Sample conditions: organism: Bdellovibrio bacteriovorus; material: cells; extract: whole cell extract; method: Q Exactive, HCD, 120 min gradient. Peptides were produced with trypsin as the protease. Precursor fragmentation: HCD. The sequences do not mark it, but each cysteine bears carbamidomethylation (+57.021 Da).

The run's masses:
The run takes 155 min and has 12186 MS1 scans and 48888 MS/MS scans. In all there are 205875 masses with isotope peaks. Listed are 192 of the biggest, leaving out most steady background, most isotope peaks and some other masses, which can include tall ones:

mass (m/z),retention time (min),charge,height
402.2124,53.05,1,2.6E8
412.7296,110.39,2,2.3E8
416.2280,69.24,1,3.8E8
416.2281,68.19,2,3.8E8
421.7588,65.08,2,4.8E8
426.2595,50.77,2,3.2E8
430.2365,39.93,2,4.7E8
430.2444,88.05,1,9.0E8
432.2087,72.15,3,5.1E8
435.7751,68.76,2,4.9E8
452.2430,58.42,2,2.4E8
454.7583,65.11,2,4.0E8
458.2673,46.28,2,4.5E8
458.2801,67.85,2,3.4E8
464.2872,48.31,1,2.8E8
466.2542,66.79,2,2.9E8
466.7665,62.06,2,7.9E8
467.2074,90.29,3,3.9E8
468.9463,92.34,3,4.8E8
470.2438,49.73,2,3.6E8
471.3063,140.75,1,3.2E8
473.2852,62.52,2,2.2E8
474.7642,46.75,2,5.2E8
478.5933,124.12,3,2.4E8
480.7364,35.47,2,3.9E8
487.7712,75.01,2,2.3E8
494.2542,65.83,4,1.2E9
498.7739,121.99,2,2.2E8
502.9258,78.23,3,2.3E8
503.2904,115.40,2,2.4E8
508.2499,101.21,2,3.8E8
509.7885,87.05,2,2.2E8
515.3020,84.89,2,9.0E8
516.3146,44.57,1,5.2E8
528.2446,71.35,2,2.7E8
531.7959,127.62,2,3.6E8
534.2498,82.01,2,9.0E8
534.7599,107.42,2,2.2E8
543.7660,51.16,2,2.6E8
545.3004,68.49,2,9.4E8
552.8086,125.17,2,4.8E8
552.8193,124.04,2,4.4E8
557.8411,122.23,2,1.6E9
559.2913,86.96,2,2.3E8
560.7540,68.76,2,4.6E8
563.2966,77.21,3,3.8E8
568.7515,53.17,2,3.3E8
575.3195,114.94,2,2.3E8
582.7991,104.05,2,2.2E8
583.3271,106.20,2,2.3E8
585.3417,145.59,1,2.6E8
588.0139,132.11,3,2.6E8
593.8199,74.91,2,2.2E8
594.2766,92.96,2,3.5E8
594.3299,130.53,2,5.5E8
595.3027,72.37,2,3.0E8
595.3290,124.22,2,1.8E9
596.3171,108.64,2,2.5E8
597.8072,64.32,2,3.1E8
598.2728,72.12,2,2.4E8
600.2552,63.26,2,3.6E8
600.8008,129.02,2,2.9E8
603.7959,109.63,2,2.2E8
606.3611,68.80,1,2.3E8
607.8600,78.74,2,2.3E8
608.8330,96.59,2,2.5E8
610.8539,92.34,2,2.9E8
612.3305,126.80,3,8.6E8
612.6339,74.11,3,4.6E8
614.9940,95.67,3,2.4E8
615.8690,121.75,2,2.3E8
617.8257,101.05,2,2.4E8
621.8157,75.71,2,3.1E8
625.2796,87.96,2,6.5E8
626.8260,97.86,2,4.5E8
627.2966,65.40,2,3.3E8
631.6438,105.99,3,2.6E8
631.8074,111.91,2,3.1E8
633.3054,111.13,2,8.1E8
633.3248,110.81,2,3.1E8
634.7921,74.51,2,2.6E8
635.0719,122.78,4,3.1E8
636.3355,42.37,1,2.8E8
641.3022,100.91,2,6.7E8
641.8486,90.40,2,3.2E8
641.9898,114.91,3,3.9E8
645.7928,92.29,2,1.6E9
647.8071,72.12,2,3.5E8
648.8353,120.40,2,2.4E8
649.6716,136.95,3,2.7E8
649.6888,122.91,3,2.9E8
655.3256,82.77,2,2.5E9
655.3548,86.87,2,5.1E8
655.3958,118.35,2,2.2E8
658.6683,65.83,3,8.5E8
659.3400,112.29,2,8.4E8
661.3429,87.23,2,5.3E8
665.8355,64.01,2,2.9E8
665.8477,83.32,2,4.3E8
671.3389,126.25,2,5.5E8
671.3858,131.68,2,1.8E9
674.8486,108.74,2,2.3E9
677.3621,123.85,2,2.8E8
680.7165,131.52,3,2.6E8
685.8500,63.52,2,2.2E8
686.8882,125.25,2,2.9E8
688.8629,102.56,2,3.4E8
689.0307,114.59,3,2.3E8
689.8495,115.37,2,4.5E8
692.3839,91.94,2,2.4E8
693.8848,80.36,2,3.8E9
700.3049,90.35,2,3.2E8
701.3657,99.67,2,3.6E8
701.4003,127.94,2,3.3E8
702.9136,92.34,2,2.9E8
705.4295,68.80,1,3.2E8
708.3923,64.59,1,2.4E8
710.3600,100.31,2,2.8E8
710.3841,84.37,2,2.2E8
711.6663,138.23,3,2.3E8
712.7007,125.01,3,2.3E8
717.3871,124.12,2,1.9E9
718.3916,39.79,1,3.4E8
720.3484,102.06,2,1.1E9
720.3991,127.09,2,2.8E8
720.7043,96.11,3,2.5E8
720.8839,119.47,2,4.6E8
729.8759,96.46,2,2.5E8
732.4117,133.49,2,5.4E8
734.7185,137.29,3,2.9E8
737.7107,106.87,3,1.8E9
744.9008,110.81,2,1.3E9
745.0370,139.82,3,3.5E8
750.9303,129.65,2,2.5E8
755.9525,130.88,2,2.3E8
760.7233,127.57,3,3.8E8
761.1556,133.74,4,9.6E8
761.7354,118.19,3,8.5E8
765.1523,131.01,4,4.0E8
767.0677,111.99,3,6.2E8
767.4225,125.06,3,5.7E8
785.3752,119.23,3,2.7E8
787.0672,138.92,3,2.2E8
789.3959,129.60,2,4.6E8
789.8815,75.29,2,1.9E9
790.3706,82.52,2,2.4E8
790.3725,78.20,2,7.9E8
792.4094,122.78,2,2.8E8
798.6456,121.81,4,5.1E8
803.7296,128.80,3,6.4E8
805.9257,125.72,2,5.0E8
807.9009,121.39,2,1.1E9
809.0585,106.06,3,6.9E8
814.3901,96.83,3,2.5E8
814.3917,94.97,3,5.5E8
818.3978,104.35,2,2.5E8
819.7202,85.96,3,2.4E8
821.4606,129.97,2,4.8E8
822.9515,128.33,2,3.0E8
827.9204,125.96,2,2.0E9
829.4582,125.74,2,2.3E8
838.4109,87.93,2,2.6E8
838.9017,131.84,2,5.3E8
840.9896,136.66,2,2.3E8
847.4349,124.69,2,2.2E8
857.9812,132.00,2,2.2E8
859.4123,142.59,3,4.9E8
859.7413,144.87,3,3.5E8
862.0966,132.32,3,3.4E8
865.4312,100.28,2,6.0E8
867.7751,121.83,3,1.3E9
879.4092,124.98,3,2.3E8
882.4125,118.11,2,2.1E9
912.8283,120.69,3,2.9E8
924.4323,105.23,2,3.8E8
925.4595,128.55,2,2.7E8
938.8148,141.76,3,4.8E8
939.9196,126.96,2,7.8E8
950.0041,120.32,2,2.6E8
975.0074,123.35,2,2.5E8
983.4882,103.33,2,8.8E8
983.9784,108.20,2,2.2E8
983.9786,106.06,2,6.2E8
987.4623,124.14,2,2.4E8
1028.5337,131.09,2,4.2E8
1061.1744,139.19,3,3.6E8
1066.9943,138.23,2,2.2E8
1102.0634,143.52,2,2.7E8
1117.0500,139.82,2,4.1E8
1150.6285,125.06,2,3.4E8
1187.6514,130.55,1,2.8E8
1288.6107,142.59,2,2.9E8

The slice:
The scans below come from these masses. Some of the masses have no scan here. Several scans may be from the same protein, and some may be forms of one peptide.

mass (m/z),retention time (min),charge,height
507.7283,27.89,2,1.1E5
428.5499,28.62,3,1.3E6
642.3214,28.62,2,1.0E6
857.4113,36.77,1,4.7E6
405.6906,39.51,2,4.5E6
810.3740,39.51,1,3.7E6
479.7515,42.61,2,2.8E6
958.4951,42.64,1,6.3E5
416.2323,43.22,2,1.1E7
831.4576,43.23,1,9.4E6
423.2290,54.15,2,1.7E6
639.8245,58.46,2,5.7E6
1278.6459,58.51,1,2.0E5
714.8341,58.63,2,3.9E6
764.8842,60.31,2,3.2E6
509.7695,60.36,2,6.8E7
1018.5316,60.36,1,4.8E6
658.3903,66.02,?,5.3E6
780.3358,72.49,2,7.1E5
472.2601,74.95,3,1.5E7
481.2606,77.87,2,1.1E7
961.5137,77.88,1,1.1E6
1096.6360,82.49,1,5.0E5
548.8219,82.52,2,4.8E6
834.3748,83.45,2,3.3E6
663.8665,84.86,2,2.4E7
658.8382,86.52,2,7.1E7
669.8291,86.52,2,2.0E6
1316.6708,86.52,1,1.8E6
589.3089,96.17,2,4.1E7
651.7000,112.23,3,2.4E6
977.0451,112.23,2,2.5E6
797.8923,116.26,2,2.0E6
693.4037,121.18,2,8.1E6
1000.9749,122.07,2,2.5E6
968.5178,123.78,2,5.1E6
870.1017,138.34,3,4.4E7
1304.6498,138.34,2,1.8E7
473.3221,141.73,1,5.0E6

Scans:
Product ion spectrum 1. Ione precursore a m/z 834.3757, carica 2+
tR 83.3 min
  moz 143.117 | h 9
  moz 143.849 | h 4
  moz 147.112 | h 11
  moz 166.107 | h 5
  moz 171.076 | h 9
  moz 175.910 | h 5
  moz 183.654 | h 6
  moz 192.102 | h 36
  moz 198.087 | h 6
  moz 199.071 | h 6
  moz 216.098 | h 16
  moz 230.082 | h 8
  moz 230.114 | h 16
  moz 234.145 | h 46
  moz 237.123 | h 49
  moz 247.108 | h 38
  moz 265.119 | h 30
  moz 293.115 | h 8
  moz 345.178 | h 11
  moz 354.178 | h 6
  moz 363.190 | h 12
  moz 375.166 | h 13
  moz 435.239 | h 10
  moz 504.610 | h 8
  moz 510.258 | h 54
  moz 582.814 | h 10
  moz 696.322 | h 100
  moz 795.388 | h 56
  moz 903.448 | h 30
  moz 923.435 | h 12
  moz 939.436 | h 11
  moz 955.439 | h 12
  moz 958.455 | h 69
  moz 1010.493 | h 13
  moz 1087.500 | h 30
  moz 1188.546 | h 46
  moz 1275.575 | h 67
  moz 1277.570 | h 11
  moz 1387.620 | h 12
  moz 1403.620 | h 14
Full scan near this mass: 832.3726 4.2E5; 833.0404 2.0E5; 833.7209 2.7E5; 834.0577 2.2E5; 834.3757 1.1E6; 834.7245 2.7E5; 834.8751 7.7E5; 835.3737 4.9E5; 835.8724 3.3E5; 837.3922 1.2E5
Interpreted peaks: 147.112: y1; 234.145: y2; 363.190: y3; 510.258: y4; 696.322: y6; 795.388: y7; 958.455: y8; 1087.500: y9; 1188.546: y10; 1275.575: y11; 1403.620: y12; 265.119: b2; 345.178: y3-H2O; 247.108: b2-H2O; 375.166: b3-H2O; 237.123: a2; 198.087: int QS-H2O; 216.098: int QS; 230.114: int TQ; 293.115: int EY
Leading candidate: YTQSTEYVGEFESK, probability 0.99

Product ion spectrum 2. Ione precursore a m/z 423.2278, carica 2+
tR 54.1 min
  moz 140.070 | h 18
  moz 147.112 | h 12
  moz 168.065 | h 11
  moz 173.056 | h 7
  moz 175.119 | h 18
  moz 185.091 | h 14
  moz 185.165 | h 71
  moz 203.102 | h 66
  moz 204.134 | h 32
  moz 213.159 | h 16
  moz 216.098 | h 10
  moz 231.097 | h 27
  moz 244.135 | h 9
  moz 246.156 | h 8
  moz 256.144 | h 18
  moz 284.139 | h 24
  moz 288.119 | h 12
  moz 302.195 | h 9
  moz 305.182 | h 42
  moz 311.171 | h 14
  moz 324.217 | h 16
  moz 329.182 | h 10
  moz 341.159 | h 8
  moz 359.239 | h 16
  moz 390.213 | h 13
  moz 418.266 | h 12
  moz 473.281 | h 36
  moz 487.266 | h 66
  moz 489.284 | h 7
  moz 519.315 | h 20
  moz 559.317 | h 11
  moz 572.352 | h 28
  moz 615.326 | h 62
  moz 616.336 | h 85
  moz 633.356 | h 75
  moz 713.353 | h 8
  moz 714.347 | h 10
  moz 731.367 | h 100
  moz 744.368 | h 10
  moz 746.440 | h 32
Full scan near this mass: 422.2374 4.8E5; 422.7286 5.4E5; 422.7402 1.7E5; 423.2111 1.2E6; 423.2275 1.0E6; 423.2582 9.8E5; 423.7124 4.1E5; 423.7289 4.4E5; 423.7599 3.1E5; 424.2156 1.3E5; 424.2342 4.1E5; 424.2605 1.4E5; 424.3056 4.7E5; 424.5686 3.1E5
Interpreted peaks: 175.119: y1; 246.156: y2; 359.239: y3; 559.317: y5; 616.336: y6; 731.367: y7; 713.353: y7-H2O; 714.347: y7-NH3
Leading candidate: LDGAEIAR at M+1, probability 0.90
Likely co-fragmented peptide: TEGAPWGK [z=2] - 147.112: y1; 204.134: y2; 231.097: b2; 288.119: b3; 390.213: y3; 487.266: y4; 615.326: y6; 744.368: y7

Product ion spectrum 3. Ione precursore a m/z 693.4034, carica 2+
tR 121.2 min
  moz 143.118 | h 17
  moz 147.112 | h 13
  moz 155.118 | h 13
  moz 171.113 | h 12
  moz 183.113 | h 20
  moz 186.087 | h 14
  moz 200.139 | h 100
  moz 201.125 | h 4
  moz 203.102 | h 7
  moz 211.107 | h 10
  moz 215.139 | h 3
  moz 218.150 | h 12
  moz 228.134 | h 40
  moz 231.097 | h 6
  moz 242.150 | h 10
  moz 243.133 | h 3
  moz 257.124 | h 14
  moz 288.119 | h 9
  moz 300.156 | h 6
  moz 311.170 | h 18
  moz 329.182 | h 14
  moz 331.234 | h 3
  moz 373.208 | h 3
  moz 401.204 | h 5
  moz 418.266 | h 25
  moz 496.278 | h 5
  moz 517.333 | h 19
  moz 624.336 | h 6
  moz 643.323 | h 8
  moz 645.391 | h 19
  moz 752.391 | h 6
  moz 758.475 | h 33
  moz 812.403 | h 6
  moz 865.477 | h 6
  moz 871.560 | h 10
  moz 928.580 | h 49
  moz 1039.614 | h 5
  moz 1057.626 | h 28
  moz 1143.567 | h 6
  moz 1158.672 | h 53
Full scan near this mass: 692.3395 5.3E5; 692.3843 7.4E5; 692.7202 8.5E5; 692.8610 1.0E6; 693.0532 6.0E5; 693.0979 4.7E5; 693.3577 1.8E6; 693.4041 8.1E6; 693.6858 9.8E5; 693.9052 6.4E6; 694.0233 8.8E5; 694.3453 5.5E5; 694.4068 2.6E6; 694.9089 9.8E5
Interpreted peaks: 147.112: y1; 218.150: y2; 331.234: y3; 418.266: y4; 517.333: y5; 645.391: y6; 758.475: y7; 871.560: y8; 928.580: y9; 1057.626: y10; 1158.672: y11; 228.134: b2; 329.182: b3; 201.125: y2-NH3; 1039.614: y10-H2O; 211.107: b2-NH3; 311.170: b3-H2O; 200.139: a2; 203.102: int TE-CO; 215.139: int LT; 231.097: int TE; 288.119: int TEG; 300.156: int EGL; 401.204: int LTEG
Leading candidate: NLTEGLLQVSLAK, probability 0.99
Likely co-fragmented peptide: AVADYIQNYLSK [z=2] - 171.113: b2; 242.150: b3; 624.336: y5; 752.391: y6; 865.477: y7; 1143.567: y9

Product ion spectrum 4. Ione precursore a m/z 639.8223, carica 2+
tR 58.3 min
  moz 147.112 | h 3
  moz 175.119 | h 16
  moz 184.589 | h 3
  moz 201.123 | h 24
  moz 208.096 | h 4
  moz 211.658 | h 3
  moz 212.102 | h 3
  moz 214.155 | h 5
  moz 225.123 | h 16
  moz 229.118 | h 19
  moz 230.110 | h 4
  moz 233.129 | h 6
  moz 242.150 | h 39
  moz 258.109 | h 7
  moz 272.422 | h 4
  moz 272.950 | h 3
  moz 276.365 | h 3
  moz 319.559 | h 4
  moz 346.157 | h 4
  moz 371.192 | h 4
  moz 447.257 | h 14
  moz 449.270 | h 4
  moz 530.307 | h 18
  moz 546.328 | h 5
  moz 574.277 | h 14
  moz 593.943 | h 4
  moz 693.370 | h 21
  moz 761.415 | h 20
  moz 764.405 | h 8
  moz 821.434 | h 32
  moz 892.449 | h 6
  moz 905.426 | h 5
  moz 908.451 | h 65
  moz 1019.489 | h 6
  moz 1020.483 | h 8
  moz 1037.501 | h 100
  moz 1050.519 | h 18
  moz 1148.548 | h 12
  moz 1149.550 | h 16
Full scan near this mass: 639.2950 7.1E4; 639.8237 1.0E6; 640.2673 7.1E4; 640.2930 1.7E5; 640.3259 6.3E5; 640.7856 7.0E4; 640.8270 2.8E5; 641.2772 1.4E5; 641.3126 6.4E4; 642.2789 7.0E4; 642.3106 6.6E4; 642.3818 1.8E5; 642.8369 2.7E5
Interpreted peaks: 175.119: y1; 530.307: y4; 693.370: y5; 764.405: y6; 821.434: y7; 908.451: y8; 1037.501: y9; 242.150: b2; 371.192: b3; 1019.489: y9-H2O; 1020.483: y9-NH3; 1148.548: y10-NH3; 574.277: y10-H2O++; 225.123: b2-NH3; 214.155: a2; 258.109: int QE; 1149.550: y10-NH3 isotope
Leading candidate: IQESGAYNQLR, probability 0.90

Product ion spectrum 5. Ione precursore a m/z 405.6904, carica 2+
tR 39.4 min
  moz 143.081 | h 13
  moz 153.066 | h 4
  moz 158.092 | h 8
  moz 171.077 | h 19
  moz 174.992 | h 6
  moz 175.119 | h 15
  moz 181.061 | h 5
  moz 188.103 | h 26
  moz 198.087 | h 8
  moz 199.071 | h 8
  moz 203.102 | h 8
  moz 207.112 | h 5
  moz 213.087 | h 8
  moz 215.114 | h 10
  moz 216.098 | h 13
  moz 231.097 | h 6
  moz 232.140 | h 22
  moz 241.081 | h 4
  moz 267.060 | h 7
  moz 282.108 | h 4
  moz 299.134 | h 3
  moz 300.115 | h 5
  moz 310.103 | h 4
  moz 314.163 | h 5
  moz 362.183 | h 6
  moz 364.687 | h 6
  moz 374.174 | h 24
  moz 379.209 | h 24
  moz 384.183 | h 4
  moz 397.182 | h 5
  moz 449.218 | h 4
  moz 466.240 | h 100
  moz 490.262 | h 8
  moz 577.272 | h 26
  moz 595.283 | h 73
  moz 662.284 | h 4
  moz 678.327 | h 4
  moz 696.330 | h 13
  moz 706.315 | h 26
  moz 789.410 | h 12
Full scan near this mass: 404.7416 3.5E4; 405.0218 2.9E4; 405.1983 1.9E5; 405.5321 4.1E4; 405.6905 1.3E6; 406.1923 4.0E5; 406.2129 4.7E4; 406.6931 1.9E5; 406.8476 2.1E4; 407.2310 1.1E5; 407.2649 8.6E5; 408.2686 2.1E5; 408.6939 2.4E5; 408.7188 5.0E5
Interpreted peaks: 175.119: y1; 232.140: y2; 379.209: y3; 466.240: y4; 595.283: y5; 696.330: y6; 216.098: b2; 158.092: y1-NH3; 215.114: y2-NH3; 362.183: y3-NH3; 449.218: y4-NH3; 577.272: y5-H2O; 198.087: b2-H2O; 199.071: b2-NH3; 188.103: a2; 203.102: int TE-CO; 213.087: int TE-H2O; 231.097: int TE
Leading candidate: NTESFGR, probability 0.99

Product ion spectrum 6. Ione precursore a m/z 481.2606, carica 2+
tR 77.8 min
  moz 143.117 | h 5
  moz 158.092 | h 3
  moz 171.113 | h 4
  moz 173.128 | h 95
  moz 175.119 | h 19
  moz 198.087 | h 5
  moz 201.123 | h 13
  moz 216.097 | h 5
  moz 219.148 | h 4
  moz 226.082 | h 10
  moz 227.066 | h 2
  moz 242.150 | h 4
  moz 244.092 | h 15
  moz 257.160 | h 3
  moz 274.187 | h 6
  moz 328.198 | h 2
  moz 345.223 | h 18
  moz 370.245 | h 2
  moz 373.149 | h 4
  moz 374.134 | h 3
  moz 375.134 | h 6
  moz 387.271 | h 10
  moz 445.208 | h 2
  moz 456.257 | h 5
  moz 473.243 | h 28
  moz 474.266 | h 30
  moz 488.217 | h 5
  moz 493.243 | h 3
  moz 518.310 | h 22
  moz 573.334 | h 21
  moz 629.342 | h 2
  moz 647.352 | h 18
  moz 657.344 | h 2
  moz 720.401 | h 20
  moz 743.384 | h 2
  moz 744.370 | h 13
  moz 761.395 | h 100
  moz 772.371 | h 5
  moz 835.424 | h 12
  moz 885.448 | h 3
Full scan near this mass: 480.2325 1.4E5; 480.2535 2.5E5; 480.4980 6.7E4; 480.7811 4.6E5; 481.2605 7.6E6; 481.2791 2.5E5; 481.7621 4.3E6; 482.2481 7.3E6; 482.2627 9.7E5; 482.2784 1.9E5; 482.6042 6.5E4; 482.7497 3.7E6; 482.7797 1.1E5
Interpreted peaks: 175.119: y1; 274.187: y2; 387.271: y3; 518.310: y4; 647.352: y5; 761.395: y6; 201.123: b2; 158.092: y1-NH3; 257.160: y2-NH3; 370.245: y3-NH3; 629.342: y5-H2O; 743.384: y6-H2O; 744.370: y6-NH3; 173.128: a2; 375.134: int NEM; 473.243: int EMLV; 488.217: int INEM
Leading candidate: SINEMLVR, probability 0.99
Likely co-fragmented peptide: QDFVEGIR [z=2] - 244.092: b2; 345.223: y3; 474.266: y4; 573.334: y5; 720.401: y6; 835.424: y7

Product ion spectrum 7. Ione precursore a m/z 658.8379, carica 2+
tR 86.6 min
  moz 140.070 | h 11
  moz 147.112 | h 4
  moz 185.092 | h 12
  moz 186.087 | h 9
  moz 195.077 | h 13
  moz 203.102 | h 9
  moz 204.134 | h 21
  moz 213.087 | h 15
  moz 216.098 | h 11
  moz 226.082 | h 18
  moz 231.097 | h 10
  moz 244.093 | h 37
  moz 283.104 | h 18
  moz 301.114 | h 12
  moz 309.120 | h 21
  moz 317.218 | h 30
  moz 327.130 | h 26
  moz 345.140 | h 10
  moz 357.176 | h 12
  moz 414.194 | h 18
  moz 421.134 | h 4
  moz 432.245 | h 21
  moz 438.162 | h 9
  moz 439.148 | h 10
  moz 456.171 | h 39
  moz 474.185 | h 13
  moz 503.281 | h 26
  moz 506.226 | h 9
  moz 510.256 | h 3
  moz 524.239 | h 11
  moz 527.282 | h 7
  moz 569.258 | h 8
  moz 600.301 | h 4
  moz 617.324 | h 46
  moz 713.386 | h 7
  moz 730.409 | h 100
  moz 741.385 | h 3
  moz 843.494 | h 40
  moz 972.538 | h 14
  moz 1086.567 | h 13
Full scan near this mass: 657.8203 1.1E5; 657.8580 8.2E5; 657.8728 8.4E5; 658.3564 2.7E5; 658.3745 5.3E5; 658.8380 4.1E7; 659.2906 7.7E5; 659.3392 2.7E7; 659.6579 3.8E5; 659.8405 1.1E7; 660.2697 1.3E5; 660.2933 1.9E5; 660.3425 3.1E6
Interpreted peaks: 147.112: y1; 204.134: y2; 317.218: y3; 432.245: y4; 503.281: y5; 617.324: y6; 730.409: y7; 843.494: y8; 972.538: y9; 1086.567: y10; 231.097: b2; 345.140: b3; 474.185: b4; 600.301: y6-NH3; 713.386: y7-NH3; 213.087: b2-H2O; 327.130: b3-H2O; 456.171: b4-H2O; 569.258: b5-H2O; 203.102: a2; 186.087: int NA; 216.098: int TN; 226.082: int NE-H2O; 244.093: int NE; 301.114: int NAD; 357.176: int NEI
Leading candidate: ETNEILNADLGK, probability 0.99

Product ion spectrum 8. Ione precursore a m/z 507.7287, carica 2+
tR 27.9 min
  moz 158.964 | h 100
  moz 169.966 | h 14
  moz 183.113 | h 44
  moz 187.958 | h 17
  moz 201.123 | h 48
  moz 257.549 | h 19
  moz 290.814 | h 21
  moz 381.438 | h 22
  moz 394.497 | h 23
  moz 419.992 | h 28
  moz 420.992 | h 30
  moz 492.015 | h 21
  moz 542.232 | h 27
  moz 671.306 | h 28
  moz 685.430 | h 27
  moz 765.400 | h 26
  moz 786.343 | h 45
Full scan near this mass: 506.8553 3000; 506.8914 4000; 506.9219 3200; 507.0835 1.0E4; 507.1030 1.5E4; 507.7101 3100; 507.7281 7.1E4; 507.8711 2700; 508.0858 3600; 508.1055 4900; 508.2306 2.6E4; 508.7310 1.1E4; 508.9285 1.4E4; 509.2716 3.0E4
Interpreted peaks: 671.306: y6; 786.343: y7; 201.123: a2
Leading candidate: EVDTGNHDK, probability 0.75

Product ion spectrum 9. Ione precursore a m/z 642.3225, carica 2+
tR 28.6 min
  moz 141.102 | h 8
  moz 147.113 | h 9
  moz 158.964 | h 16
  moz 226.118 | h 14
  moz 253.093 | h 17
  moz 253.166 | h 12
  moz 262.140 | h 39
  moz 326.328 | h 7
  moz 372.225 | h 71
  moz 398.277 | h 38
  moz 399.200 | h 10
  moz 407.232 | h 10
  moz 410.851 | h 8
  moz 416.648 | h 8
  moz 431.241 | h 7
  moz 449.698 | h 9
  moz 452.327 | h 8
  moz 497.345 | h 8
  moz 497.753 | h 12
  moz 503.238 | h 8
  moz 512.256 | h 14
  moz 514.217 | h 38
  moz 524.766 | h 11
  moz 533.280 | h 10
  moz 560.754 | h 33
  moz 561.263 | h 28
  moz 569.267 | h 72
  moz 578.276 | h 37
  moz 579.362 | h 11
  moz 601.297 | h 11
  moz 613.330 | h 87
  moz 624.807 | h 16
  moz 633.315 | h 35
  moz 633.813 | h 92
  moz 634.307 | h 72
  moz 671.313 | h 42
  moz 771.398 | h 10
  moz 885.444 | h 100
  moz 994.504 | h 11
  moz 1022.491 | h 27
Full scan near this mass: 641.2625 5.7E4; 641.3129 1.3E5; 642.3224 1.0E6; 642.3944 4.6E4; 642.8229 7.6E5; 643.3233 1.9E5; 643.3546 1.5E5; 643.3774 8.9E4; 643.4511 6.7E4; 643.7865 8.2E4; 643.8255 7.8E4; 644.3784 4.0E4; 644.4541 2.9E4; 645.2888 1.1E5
Interpreted peaks: 147.113: y1; 262.140: y2; 399.200: y3; 671.313: y6; 613.330: b5; 771.398: b7; 885.444: b8; 1022.491: b9; 569.267: b10++; 253.166: b2-NH3; 503.238: b9-NH3++; 560.754: b10-NH3++; 994.504: a9; 633.315: parent-H2O++; 633.813: parent-NH3++; 253.093: int HD
Leading candidate: IREVDTGNHDK, probability 0.98

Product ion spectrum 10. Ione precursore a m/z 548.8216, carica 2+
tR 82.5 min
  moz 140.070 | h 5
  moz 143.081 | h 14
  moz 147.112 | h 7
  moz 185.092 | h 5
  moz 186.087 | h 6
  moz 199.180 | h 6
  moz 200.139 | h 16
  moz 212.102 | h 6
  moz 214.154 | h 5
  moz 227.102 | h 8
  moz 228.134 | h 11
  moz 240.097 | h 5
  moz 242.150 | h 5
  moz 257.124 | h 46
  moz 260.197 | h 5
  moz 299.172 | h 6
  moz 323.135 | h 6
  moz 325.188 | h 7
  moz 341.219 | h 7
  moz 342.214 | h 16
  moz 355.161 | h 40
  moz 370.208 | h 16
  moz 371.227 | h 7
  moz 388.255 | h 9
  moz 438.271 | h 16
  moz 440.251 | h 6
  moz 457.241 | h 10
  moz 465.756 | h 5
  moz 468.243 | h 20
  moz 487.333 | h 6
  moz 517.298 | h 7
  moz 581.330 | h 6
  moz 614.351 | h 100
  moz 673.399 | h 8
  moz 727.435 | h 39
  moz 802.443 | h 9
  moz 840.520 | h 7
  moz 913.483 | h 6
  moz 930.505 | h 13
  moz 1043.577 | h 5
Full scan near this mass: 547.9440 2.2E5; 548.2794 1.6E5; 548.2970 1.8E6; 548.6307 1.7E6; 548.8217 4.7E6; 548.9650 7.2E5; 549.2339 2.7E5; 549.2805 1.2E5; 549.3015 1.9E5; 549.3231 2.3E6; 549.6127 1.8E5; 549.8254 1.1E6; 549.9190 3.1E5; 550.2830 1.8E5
Interpreted peaks: 147.112: y1; 260.197: y2; 388.255: y3; 517.298: y4; 614.351: y5; 727.435: y6; 840.520: y7; 143.081: b2; 257.124: b3; 370.208: b4; 371.227: y3-NH3; 240.097: b3-NH3; 342.214: a4; 186.087: int AN; 200.139: int NL-CO; 214.154: int QI-CO; 227.102: int PE; 228.134: int NL; 242.150: int QI; 299.172: int ANL; 341.219: int NLL; 355.161: int PEQ; 438.271: int NLLP; 468.243: int LPEQ
Leading candidate: AANLLPEQIK, probability 0.99
Likely co-fragmented peptide: ETQQLIQEADRIAK [z=3] - 487.333: y4; 673.399: y6; 802.443: y7; 930.505: y8

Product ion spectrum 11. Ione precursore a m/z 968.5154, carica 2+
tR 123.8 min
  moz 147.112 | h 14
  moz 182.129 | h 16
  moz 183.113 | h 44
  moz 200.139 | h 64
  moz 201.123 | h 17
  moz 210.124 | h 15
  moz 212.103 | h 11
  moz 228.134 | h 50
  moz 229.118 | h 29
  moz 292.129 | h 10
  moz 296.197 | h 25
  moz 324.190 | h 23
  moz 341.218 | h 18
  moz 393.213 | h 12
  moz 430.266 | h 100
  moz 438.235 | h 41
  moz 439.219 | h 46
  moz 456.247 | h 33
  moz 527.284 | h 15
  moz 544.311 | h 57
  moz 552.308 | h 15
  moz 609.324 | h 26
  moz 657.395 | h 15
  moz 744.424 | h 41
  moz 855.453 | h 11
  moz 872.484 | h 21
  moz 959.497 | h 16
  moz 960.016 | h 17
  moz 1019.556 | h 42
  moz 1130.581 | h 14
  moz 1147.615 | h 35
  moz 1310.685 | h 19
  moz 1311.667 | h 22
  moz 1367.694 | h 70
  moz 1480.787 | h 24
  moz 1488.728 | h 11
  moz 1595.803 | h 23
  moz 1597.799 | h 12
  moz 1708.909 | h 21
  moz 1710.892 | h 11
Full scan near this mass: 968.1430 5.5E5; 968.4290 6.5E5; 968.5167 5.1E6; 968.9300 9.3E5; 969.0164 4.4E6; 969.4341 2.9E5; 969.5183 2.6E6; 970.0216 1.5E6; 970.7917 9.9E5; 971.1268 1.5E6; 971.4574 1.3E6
Interpreted peaks: 147.112: y1; 430.266: y4; 544.311: y5; 657.395: y6; 744.424: y7; 872.484: y8; 1019.556: y9; 1147.615: y10; 1310.685: y11; 1367.694: y12; 1480.787: y13; 1595.803: y14; 1708.909: y15; 228.134: b2; 341.218: b3; 456.247: b4; 527.284: y5-NH3; 855.453: y8-NH3; 1130.581: y10-NH3; 210.124: b2-H2O; 324.190: b3-NH3; 438.235: b4-H2O; 439.219: b4-NH3; 552.308: b5-NH3; 609.324: b6-NH3; 1488.728: b13-H2O; 200.139: a2; 959.497: parent-H2O++; 960.016: parent-NH3++; 183.113: int SI-H2O; 201.123: int SI; 212.103: int NP; 229.118: int LD; 292.129: int YQ
Leading candidate: QVLDLGYQFQSINPSVK, probability 0.99

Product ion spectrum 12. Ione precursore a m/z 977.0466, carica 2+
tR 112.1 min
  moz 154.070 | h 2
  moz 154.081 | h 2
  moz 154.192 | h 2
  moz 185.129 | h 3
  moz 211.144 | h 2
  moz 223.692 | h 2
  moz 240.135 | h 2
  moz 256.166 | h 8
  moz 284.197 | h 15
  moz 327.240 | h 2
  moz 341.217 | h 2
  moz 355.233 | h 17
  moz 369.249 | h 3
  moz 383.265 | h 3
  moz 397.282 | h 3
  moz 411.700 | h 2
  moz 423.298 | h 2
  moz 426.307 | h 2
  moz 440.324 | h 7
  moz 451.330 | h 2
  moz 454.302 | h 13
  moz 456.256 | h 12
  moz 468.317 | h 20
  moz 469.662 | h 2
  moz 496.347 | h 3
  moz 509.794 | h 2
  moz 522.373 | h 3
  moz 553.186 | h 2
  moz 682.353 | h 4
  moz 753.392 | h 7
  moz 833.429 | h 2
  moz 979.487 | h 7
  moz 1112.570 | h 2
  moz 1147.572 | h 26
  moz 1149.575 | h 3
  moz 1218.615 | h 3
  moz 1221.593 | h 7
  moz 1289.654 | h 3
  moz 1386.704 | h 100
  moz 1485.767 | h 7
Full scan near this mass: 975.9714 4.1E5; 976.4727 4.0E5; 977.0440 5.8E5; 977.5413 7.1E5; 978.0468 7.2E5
Interpreted peaks: 456.256: y4; 682.353: y6; 753.392: y7; 979.487: y9; 1147.572: y11; 1218.615: y12; 1289.654: y13; 1386.704: y14; 1485.767: y15; 284.197: b3; 397.282: b4; 468.317: b5; 440.324: a5; 185.129: int AL; 240.135: int PAA; 256.166: int ALA; 355.233: int VALA
Leading candidate: LVALAVPAAPAPEAPEPPSR, probability 0.98

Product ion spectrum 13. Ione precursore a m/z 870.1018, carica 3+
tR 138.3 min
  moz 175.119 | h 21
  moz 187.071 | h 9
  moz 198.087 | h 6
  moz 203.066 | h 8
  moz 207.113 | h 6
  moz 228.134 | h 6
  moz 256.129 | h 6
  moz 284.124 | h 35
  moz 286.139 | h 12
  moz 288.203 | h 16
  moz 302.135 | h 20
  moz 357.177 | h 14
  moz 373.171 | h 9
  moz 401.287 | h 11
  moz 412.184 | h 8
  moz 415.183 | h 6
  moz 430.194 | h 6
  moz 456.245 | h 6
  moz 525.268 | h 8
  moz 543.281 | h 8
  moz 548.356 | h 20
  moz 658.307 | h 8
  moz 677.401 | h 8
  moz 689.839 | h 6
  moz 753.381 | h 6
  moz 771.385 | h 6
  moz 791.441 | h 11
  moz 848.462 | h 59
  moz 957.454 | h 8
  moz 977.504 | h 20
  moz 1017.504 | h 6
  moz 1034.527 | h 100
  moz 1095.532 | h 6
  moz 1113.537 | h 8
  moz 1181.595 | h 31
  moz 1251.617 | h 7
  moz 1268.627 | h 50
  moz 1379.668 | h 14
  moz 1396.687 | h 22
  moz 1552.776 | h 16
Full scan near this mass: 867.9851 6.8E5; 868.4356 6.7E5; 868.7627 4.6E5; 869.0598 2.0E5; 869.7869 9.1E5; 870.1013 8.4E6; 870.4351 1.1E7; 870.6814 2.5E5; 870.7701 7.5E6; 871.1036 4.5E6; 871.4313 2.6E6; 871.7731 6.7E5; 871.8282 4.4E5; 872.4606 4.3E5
Interpreted peaks: 175.119: y1; 288.203: y2; 401.287: y3; 548.356: y4; 677.401: y5; 791.441: y6; 848.462: y7; 977.504: y8; 1034.527: y9; 1181.595: y10; 1268.627: y11; 1396.687: y12; 1552.776: y14; 203.066: b2; 302.135: b3; 373.171: b4; 430.194: b5; 543.281: b6; 658.307: b7; 771.385: b8; 957.454: b10; 1113.537: b12; 1017.504: y9-NH3; 1379.668: y12-NH3; 689.839: y12-H2O++; 284.124: b3-H2O; 412.184: b5-H2O; 525.268: b6-H2O; 753.381: b8-H2O; 1095.532: b12-H2O; 187.071: int GE; 228.134: int VQ; 286.139: int GLD; 357.177: int AGLD; 415.183: int DLGE
Leading candidate: DSVAGLDLGEVGVQSFGEGNEFIIR, probability 0.99

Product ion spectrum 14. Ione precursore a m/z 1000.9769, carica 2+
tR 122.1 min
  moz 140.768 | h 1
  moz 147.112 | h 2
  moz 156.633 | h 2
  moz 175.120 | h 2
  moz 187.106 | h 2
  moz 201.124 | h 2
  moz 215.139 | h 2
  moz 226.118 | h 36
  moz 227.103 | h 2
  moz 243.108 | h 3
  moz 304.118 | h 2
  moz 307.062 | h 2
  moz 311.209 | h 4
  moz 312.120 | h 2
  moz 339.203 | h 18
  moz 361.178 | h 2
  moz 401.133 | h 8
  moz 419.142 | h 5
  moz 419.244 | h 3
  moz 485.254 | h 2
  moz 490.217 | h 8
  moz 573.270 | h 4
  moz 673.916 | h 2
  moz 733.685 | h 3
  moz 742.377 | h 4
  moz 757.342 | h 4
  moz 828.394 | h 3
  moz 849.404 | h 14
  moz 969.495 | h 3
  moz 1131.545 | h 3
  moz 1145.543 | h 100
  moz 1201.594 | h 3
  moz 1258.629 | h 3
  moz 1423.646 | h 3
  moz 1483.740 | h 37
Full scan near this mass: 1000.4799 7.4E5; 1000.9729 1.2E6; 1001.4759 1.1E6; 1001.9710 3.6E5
Interpreted peaks: 175.120: y1; 419.244: y3; 849.404: y7; 1145.543: y10; 573.270: y10++; 1258.629: y11; 1483.740: y13; 742.377: y13++; 304.118: b3; 419.142: b4; 401.133: b4-H2O; 226.118: int PQ; 339.203: int PQI
Leading candidate: ESSDVPQIPQAPSMDMIR, probability 0.90

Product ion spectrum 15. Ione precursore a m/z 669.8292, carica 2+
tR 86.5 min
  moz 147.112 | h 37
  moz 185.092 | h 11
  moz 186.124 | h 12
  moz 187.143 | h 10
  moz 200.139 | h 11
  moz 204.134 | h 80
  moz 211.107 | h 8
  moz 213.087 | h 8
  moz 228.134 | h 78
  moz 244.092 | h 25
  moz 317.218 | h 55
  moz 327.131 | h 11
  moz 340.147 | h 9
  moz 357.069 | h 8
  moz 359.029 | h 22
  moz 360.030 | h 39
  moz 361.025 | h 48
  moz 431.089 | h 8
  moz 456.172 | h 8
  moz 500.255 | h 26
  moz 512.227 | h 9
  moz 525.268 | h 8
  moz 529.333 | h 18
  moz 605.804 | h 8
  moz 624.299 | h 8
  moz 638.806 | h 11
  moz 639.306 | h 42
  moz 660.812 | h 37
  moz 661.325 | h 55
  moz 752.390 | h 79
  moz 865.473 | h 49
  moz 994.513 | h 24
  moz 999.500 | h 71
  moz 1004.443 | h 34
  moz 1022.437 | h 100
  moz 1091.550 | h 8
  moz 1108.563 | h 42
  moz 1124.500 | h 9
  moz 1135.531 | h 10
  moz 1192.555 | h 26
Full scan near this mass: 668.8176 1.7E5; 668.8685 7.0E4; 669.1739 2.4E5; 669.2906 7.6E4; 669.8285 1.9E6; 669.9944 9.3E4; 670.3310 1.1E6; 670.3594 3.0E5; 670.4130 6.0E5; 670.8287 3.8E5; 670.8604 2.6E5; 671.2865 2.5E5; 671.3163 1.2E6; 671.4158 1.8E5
Compared with scan 7, the neutral mass is about 21.98 Da heavier. The peaks in common include that scan's y1, y2 and y3. Shifted by that mass: that scan's y5 to 525.268, y6 to 639.306, y7 to 752.390, y8 to 865.473, y9 to 994.513.
Interpreted peaks: 147.112: y1; 204.134: y2; 317.218: y3; 525.268: y5; 639.306: y6; 752.390: y7; 865.473: y8; 994.513: y9; 1108.563: y10; 1022.437: b9; 1135.531: b10; 186.124: y2-H2O; 213.087: b2-H2O; 327.131: b3-H2O; 456.172: b4-H2O; 200.139: int LN-CO; 228.134: int LN; 244.092: int NE
Leading candidate: ETNEILNADLGK and a sodium ion in place of a proton (+21.982 Da), position not fixed by the fragments, probability 0.90

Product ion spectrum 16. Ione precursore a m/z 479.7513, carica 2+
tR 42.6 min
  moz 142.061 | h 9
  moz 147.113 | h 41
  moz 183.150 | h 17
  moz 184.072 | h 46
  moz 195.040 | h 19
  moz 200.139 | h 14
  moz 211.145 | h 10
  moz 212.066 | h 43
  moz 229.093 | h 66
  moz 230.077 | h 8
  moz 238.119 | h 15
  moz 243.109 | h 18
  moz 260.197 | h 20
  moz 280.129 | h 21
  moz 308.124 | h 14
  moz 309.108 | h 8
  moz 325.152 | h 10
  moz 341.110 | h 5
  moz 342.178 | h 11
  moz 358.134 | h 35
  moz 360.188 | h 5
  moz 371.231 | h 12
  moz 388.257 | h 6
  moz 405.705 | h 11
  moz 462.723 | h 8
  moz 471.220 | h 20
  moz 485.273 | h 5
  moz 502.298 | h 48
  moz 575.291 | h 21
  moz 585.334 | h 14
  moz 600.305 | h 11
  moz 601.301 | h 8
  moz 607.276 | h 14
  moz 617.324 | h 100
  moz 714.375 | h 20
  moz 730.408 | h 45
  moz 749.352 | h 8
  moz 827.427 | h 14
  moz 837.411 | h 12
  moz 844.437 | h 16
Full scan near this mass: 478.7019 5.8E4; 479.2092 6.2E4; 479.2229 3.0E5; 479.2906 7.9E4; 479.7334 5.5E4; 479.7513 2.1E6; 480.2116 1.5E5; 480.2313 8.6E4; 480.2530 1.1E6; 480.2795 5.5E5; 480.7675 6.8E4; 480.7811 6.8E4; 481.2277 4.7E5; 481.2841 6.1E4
Interpreted peaks: 147.113: y1; 260.197: y2; 388.257: y3; 502.298: y4; 617.324: y5; 730.408: y6; 229.093: b2; 342.178: b3; 371.231: y3-NH3; 485.273: y4-NH3; 827.427: y7-NH3; 212.066: b2-NH3; 325.152: b3-NH3; 230.077: int DN; 243.109: int NQ; 358.134: int DNQ; 471.220: int IDNQ
Leading candidate: NNIDNQIK, probability 0.99

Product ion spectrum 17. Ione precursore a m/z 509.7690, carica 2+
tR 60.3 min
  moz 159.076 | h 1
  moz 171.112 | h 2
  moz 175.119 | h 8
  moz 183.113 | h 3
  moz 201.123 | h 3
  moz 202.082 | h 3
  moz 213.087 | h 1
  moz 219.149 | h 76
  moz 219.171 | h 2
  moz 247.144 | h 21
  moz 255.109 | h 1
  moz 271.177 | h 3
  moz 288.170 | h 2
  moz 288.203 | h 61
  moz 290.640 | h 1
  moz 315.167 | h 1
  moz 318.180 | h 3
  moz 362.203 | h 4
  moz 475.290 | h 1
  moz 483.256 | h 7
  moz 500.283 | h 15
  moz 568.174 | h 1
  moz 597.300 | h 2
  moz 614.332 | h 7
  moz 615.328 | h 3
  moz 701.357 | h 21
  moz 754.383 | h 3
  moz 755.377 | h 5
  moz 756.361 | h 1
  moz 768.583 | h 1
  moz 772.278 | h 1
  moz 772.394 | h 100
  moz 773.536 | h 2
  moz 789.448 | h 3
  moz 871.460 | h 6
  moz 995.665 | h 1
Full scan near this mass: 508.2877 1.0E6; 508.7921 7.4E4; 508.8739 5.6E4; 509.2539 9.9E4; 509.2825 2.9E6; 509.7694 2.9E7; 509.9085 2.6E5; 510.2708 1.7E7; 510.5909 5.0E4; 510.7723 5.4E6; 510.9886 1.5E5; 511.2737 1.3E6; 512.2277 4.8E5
Interpreted peaks: 175.119: y1; 288.203: y2; 500.283: y4; 701.357: y6; 772.394: y7; 871.460: y8; 247.144: b2; 318.180: b3; 271.177: y2-NH3; 483.256: y4-NH3; 597.300: y5-NH3; 754.383: y7-H2O; 219.149: a2; 159.076: int AS; 171.112: int VA; 202.082: int SN; 213.087: int PD
Leading candidate: FVASNPDIR, probability 0.99

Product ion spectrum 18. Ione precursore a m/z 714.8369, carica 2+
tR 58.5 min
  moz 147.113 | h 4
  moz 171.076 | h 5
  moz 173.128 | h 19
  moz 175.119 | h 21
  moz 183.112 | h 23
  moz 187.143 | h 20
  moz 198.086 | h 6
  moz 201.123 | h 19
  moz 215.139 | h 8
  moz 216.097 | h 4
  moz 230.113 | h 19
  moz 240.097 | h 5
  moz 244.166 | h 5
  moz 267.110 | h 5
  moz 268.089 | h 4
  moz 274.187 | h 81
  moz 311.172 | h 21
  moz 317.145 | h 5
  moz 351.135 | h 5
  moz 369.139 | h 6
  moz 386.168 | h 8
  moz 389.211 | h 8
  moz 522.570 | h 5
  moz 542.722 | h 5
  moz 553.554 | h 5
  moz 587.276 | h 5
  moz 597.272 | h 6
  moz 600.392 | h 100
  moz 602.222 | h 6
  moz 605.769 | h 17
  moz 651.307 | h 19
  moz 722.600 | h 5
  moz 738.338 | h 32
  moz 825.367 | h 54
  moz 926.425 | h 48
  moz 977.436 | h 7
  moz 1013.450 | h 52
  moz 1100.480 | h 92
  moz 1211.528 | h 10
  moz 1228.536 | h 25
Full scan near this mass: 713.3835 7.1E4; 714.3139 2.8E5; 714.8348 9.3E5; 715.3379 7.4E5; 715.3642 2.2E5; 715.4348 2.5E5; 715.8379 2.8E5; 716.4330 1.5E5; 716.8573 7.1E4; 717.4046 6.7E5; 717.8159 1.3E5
Interpreted peaks: 175.119: y1; 274.187: y2; 389.211: y3; 651.307: y5; 738.338: y6; 825.367: y7; 926.425: y8; 1013.450: y9; 1100.480: y10; 1228.536: y11; 201.123: b2; 1211.528: y11-NH3; 605.769: y11-H2O++; 183.112: b2-H2O; 311.172: b3-H2O; 173.128: a2; 198.086: int QS-H2O; 216.097: int QS; 230.113: int TQ; 317.145: int TQS
Leading candidate: VTQSSTSSFDDVR, probability 0.99

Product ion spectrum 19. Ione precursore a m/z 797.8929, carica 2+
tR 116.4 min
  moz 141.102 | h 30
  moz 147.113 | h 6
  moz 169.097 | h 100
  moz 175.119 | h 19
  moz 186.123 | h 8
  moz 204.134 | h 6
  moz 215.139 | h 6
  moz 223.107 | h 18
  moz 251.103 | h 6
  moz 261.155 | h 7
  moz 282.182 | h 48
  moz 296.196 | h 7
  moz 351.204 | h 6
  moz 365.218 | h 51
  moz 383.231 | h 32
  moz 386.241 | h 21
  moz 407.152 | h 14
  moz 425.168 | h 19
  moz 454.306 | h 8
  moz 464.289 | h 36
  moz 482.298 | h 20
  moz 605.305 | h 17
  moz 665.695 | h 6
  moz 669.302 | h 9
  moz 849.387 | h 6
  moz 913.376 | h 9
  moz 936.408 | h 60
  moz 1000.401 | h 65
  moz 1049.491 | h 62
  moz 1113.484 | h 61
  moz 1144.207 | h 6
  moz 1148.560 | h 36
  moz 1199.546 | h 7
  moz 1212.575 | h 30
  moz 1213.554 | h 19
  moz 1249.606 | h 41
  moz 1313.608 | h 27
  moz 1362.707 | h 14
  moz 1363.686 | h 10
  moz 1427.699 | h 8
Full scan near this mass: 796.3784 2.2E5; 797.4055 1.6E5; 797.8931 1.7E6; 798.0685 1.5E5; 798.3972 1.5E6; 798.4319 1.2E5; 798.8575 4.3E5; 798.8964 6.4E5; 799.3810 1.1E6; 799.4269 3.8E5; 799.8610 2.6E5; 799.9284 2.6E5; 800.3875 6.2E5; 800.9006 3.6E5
Interpreted peaks: none
Leading candidate: no peptide assigned

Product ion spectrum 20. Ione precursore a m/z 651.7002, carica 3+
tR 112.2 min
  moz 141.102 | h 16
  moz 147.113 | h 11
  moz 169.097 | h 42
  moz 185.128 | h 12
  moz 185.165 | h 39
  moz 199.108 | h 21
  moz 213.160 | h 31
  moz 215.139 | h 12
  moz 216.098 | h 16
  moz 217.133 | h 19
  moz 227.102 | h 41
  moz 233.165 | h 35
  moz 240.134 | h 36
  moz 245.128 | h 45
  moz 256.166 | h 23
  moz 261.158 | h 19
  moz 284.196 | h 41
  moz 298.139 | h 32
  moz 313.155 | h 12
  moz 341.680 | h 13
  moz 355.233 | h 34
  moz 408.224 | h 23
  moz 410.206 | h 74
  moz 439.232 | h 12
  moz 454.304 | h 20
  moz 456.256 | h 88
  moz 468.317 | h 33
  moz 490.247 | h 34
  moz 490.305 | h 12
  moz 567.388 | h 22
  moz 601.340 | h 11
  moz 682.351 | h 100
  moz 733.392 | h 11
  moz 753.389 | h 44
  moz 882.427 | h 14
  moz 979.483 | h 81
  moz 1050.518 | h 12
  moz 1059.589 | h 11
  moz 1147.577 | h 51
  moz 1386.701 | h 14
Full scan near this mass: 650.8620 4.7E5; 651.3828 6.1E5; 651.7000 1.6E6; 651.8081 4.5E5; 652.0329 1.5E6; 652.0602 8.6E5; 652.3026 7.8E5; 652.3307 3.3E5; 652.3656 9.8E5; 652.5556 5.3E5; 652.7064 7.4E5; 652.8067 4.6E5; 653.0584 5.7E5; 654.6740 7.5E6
The same neutral mass as scan 12, at another charge and at about the same time. Shared peaks include that scan's b3, b5, y4, y6, y7, y9, y11 and y14.
Interpreted peaks: 456.256: y4; 682.351: y6; 341.680: y6++; 753.389: y7; 882.427: y8; 979.483: y9; 490.247: y9++; 1050.518: y10; 1147.577: y11; 1386.701: y14; 213.160: b2; 284.196: b3; 468.317: b5; 567.388: b6; 245.128: y2-NH3; 439.232: y4-NH3; 185.165: a2; 141.102: int PA-CO; 169.097: int PA; 185.128: int AL; 199.108: int PE-CO; 227.102: int PE; 240.134: int PAA; 256.166: int ALA; 298.139: int APE; 355.233: int VALA; 408.224: int PAAPA
Leading candidate: LVALAVPAAPAPEAPEPPSR, probability 0.99

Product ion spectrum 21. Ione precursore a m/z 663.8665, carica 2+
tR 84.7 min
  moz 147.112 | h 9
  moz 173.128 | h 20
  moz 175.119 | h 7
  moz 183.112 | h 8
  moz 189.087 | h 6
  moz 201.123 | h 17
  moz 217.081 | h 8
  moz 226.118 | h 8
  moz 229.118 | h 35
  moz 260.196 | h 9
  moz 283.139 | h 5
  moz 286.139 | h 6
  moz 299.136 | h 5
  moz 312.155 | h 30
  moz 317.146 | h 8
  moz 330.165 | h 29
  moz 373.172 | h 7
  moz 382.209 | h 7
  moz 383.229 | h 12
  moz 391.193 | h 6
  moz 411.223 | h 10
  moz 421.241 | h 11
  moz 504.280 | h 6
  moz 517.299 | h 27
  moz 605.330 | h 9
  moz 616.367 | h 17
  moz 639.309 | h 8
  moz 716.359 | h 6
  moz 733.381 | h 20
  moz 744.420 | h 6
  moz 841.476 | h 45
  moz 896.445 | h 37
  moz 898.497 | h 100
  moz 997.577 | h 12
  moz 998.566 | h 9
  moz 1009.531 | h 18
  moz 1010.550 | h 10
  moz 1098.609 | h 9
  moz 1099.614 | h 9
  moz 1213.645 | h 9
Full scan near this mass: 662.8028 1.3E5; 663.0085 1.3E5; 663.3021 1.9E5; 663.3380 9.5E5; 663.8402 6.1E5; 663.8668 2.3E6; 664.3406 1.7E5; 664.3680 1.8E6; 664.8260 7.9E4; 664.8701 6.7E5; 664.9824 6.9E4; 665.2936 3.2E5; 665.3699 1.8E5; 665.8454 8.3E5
Interpreted peaks: 147.112: y1; 260.196: y2; 517.299: y5; 616.367: y6; 744.420: y7; 841.476: y8; 421.241: y8++; 898.497: y9; 1098.609: y11; 1213.645: y12; 229.118: b2; 330.165: b3; 312.155: b3-H2O; 411.223: b4-H2O; 201.123: a2; 189.087: int DT-CO; 217.081: int DT; 226.118: int PQ; 283.139: int GPQ; 373.172: int DTVG; 382.209: int VGPQ; 1099.614: y11 isotope
Leading candidate: IDTVGPQVGAELK, probability 0.99

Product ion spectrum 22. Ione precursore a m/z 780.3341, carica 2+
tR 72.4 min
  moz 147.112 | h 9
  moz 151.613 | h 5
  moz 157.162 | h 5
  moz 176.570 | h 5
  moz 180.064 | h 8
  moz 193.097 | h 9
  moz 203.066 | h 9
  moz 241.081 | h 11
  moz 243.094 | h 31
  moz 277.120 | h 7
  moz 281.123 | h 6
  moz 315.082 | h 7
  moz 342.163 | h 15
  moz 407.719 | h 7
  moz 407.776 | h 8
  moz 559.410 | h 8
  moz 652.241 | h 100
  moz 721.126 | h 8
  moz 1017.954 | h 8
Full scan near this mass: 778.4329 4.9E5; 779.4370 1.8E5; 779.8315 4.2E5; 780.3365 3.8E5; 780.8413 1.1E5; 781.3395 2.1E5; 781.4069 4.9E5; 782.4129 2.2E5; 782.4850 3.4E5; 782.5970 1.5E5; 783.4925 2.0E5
Interpreted peaks: none
Leading candidate: none found

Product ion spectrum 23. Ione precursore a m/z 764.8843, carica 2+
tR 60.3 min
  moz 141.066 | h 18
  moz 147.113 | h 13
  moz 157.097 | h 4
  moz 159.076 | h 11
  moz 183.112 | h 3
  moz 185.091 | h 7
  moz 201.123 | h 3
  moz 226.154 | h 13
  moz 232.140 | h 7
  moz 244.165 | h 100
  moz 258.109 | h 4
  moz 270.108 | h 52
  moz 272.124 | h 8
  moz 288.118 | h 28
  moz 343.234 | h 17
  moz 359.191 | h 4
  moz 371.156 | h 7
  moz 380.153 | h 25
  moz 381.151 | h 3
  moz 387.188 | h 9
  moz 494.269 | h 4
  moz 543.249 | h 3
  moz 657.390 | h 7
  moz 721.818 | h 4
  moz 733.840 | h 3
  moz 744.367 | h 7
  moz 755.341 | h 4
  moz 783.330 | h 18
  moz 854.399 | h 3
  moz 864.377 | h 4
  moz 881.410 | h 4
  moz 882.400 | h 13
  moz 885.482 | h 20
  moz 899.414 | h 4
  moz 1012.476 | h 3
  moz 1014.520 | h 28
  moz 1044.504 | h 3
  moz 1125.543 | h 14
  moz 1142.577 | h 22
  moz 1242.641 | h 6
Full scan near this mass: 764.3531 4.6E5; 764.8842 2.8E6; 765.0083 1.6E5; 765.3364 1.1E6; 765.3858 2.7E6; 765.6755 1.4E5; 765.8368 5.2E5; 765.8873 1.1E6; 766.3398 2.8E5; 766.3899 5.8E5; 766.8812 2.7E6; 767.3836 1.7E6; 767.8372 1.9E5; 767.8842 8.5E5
Interpreted peaks: 147.113: y1; 244.165: y2; 343.234: y3; 657.390: y6; 885.482: y8; 1014.520: y9; 1142.577: y10; 159.076: b2; 288.118: b3; 387.188: b4; 226.154: y2-H2O; 1125.543: y10-NH3; 141.066: b2-H2O; 270.108: b3-H2O; 359.191: a4; 258.109: int QE
Leading candidate: GTEVQENNSNLVPK, probability 0.99

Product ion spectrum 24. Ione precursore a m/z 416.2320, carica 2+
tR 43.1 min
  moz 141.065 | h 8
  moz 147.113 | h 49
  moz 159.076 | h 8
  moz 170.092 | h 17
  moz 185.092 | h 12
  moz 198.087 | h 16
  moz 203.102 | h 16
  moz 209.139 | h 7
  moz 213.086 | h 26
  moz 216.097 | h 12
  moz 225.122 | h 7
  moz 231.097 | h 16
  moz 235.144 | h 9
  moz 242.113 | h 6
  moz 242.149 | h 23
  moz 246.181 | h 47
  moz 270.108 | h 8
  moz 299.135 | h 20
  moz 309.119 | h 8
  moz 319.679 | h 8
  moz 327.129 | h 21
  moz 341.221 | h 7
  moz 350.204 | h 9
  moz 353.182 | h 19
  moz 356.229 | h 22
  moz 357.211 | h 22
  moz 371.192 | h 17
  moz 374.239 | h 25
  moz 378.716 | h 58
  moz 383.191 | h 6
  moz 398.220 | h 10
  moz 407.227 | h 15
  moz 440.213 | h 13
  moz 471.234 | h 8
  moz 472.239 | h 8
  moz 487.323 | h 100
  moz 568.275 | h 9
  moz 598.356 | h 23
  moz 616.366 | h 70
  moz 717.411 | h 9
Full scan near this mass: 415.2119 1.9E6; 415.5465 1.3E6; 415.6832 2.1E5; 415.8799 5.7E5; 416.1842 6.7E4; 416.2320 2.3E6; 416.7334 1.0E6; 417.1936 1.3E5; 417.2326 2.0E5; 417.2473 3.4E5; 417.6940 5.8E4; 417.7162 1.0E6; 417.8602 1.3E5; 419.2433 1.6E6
Interpreted peaks: 147.113: y1; 246.181: y2; 374.239: y3; 487.323: y4; 616.366: y5; 717.411: y6; 216.097: b3; 356.229: y3-H2O; 357.211: y3-NH3; 598.356: y5-H2O; 350.204: y6-H2O++; 378.716: y7-H2O++; 198.087: b3-H2O; 327.129: b4-H2O; 440.213: b5-H2O; 568.275: b6-H2O; 407.227: parent-H2O++; 141.065: int GT-H2O; 159.076: int GT; 203.102: int TE-CO; 213.086: int TE-H2O; 231.097: int TE; 242.149: int IQ; 353.182: int EIQ-H2O; 371.192: int EIQ; 472.239: int TEIQ
Leading candidate: GGTEIQVK, probability 0.99

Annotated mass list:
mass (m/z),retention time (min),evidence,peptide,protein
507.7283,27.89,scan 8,EVDTGNHDK (uncertain),"secF, if the peptide is right"
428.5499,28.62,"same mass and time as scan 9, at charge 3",IREVDTGNHDK,secF
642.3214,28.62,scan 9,IREVDTGNHDK,secF
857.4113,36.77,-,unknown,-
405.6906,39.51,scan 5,NTESFGR,secF
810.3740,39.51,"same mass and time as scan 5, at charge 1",NTESFGR,secF
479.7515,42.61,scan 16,NNIDNQIK,Uncharacterized protein (Q6MMP2)
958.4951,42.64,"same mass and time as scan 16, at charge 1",NNIDNQIK,Uncharacterized protein (Q6MMP2)
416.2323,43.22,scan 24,GGTEIQVK,secF
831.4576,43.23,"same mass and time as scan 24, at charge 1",GGTEIQVK,secF
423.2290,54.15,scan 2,LDGAEIAR at M+1,rpsC
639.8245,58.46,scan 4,IQESGAYNQLR,Uncharacterized protein (Q6MMP2)
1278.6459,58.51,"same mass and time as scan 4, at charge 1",IQESGAYNQLR,Uncharacterized protein (Q6MMP2)
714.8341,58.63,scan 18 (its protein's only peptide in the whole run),VTQSSTSSFDDVR,Outer membrane protein beta-barrel domain-containing protein (Q6MMR4) (rests on one peptide)
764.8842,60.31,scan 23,GTEVQENNSNLVPK,Uncharacterized protein (Q6MMP2)
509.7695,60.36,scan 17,FVASNPDIR,secF
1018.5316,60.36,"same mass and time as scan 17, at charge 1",FVASNPDIR,secF
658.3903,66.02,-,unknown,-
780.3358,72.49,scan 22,unknown,-
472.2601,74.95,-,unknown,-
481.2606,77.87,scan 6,SINEMLVR,secF
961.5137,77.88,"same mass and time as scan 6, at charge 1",SINEMLVR,secF
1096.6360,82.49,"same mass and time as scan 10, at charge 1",AANLLPEQIK,Uncharacterized protein (Q6MMP2)
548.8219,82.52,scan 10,AANLLPEQIK,Uncharacterized protein (Q6MMP2)
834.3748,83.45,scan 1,YTQSTEYVGEFESK,Uncharacterized protein (Q6MMP2)
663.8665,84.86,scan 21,IDTVGPQVGAELK,secF
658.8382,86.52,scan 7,ETNEILNADLGK,secF
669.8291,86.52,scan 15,ETNEILNADLGK with a sodium ion in place of a proton (+21.982 Da) (unlocalised),secF
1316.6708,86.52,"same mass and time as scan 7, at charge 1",ETNEILNADLGK,secF
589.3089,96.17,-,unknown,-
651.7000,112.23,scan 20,LVALAVPAAPAPEAPEPPSR,Uncharacterized protein (Q6MMP2)
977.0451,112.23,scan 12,LVALAVPAAPAPEAPEPPSR,Uncharacterized protein (Q6MMP2)
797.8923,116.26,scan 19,unknown,-
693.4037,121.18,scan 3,NLTEGLLQVSLAK,Uncharacterized protein (Q6MMP2)
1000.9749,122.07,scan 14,ESSDVPQIPQAPSMDMIR,Uncharacterized protein (Q6MMP2)
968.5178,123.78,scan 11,QVLDLGYQFQSINPSVK,Uncharacterized protein (Q6MMP2)
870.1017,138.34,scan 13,DSVAGLDLGEVGVQSFGEGNEFIIR,secF
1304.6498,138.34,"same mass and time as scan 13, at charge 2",DSVAGLDLGEVGVQSFGEGNEFIIR,secF
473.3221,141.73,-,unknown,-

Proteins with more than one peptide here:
- Scans 1, 3, 4, 10, 11, 12, 14, 16, 20 and 23: 9 peptides of Uncharacterized protein (Bd1584, Q6MMP2). These scans cover residues 22-32, 66-79, 92-154, 159-175 and 197-216 of its 231 residues.
- Scans 5, 6, 7, 9, 13, 15, 17, 21 and 24: 8 peptides of Protein-export membrane protein SecF (secF, Q6MKZ3). These scans cover residues 5-11, 49-56, 68-92, 103-114, 123-131, 133-145, 223-233 and 242-249 of its 312 residues. Scan 8 may belong here too.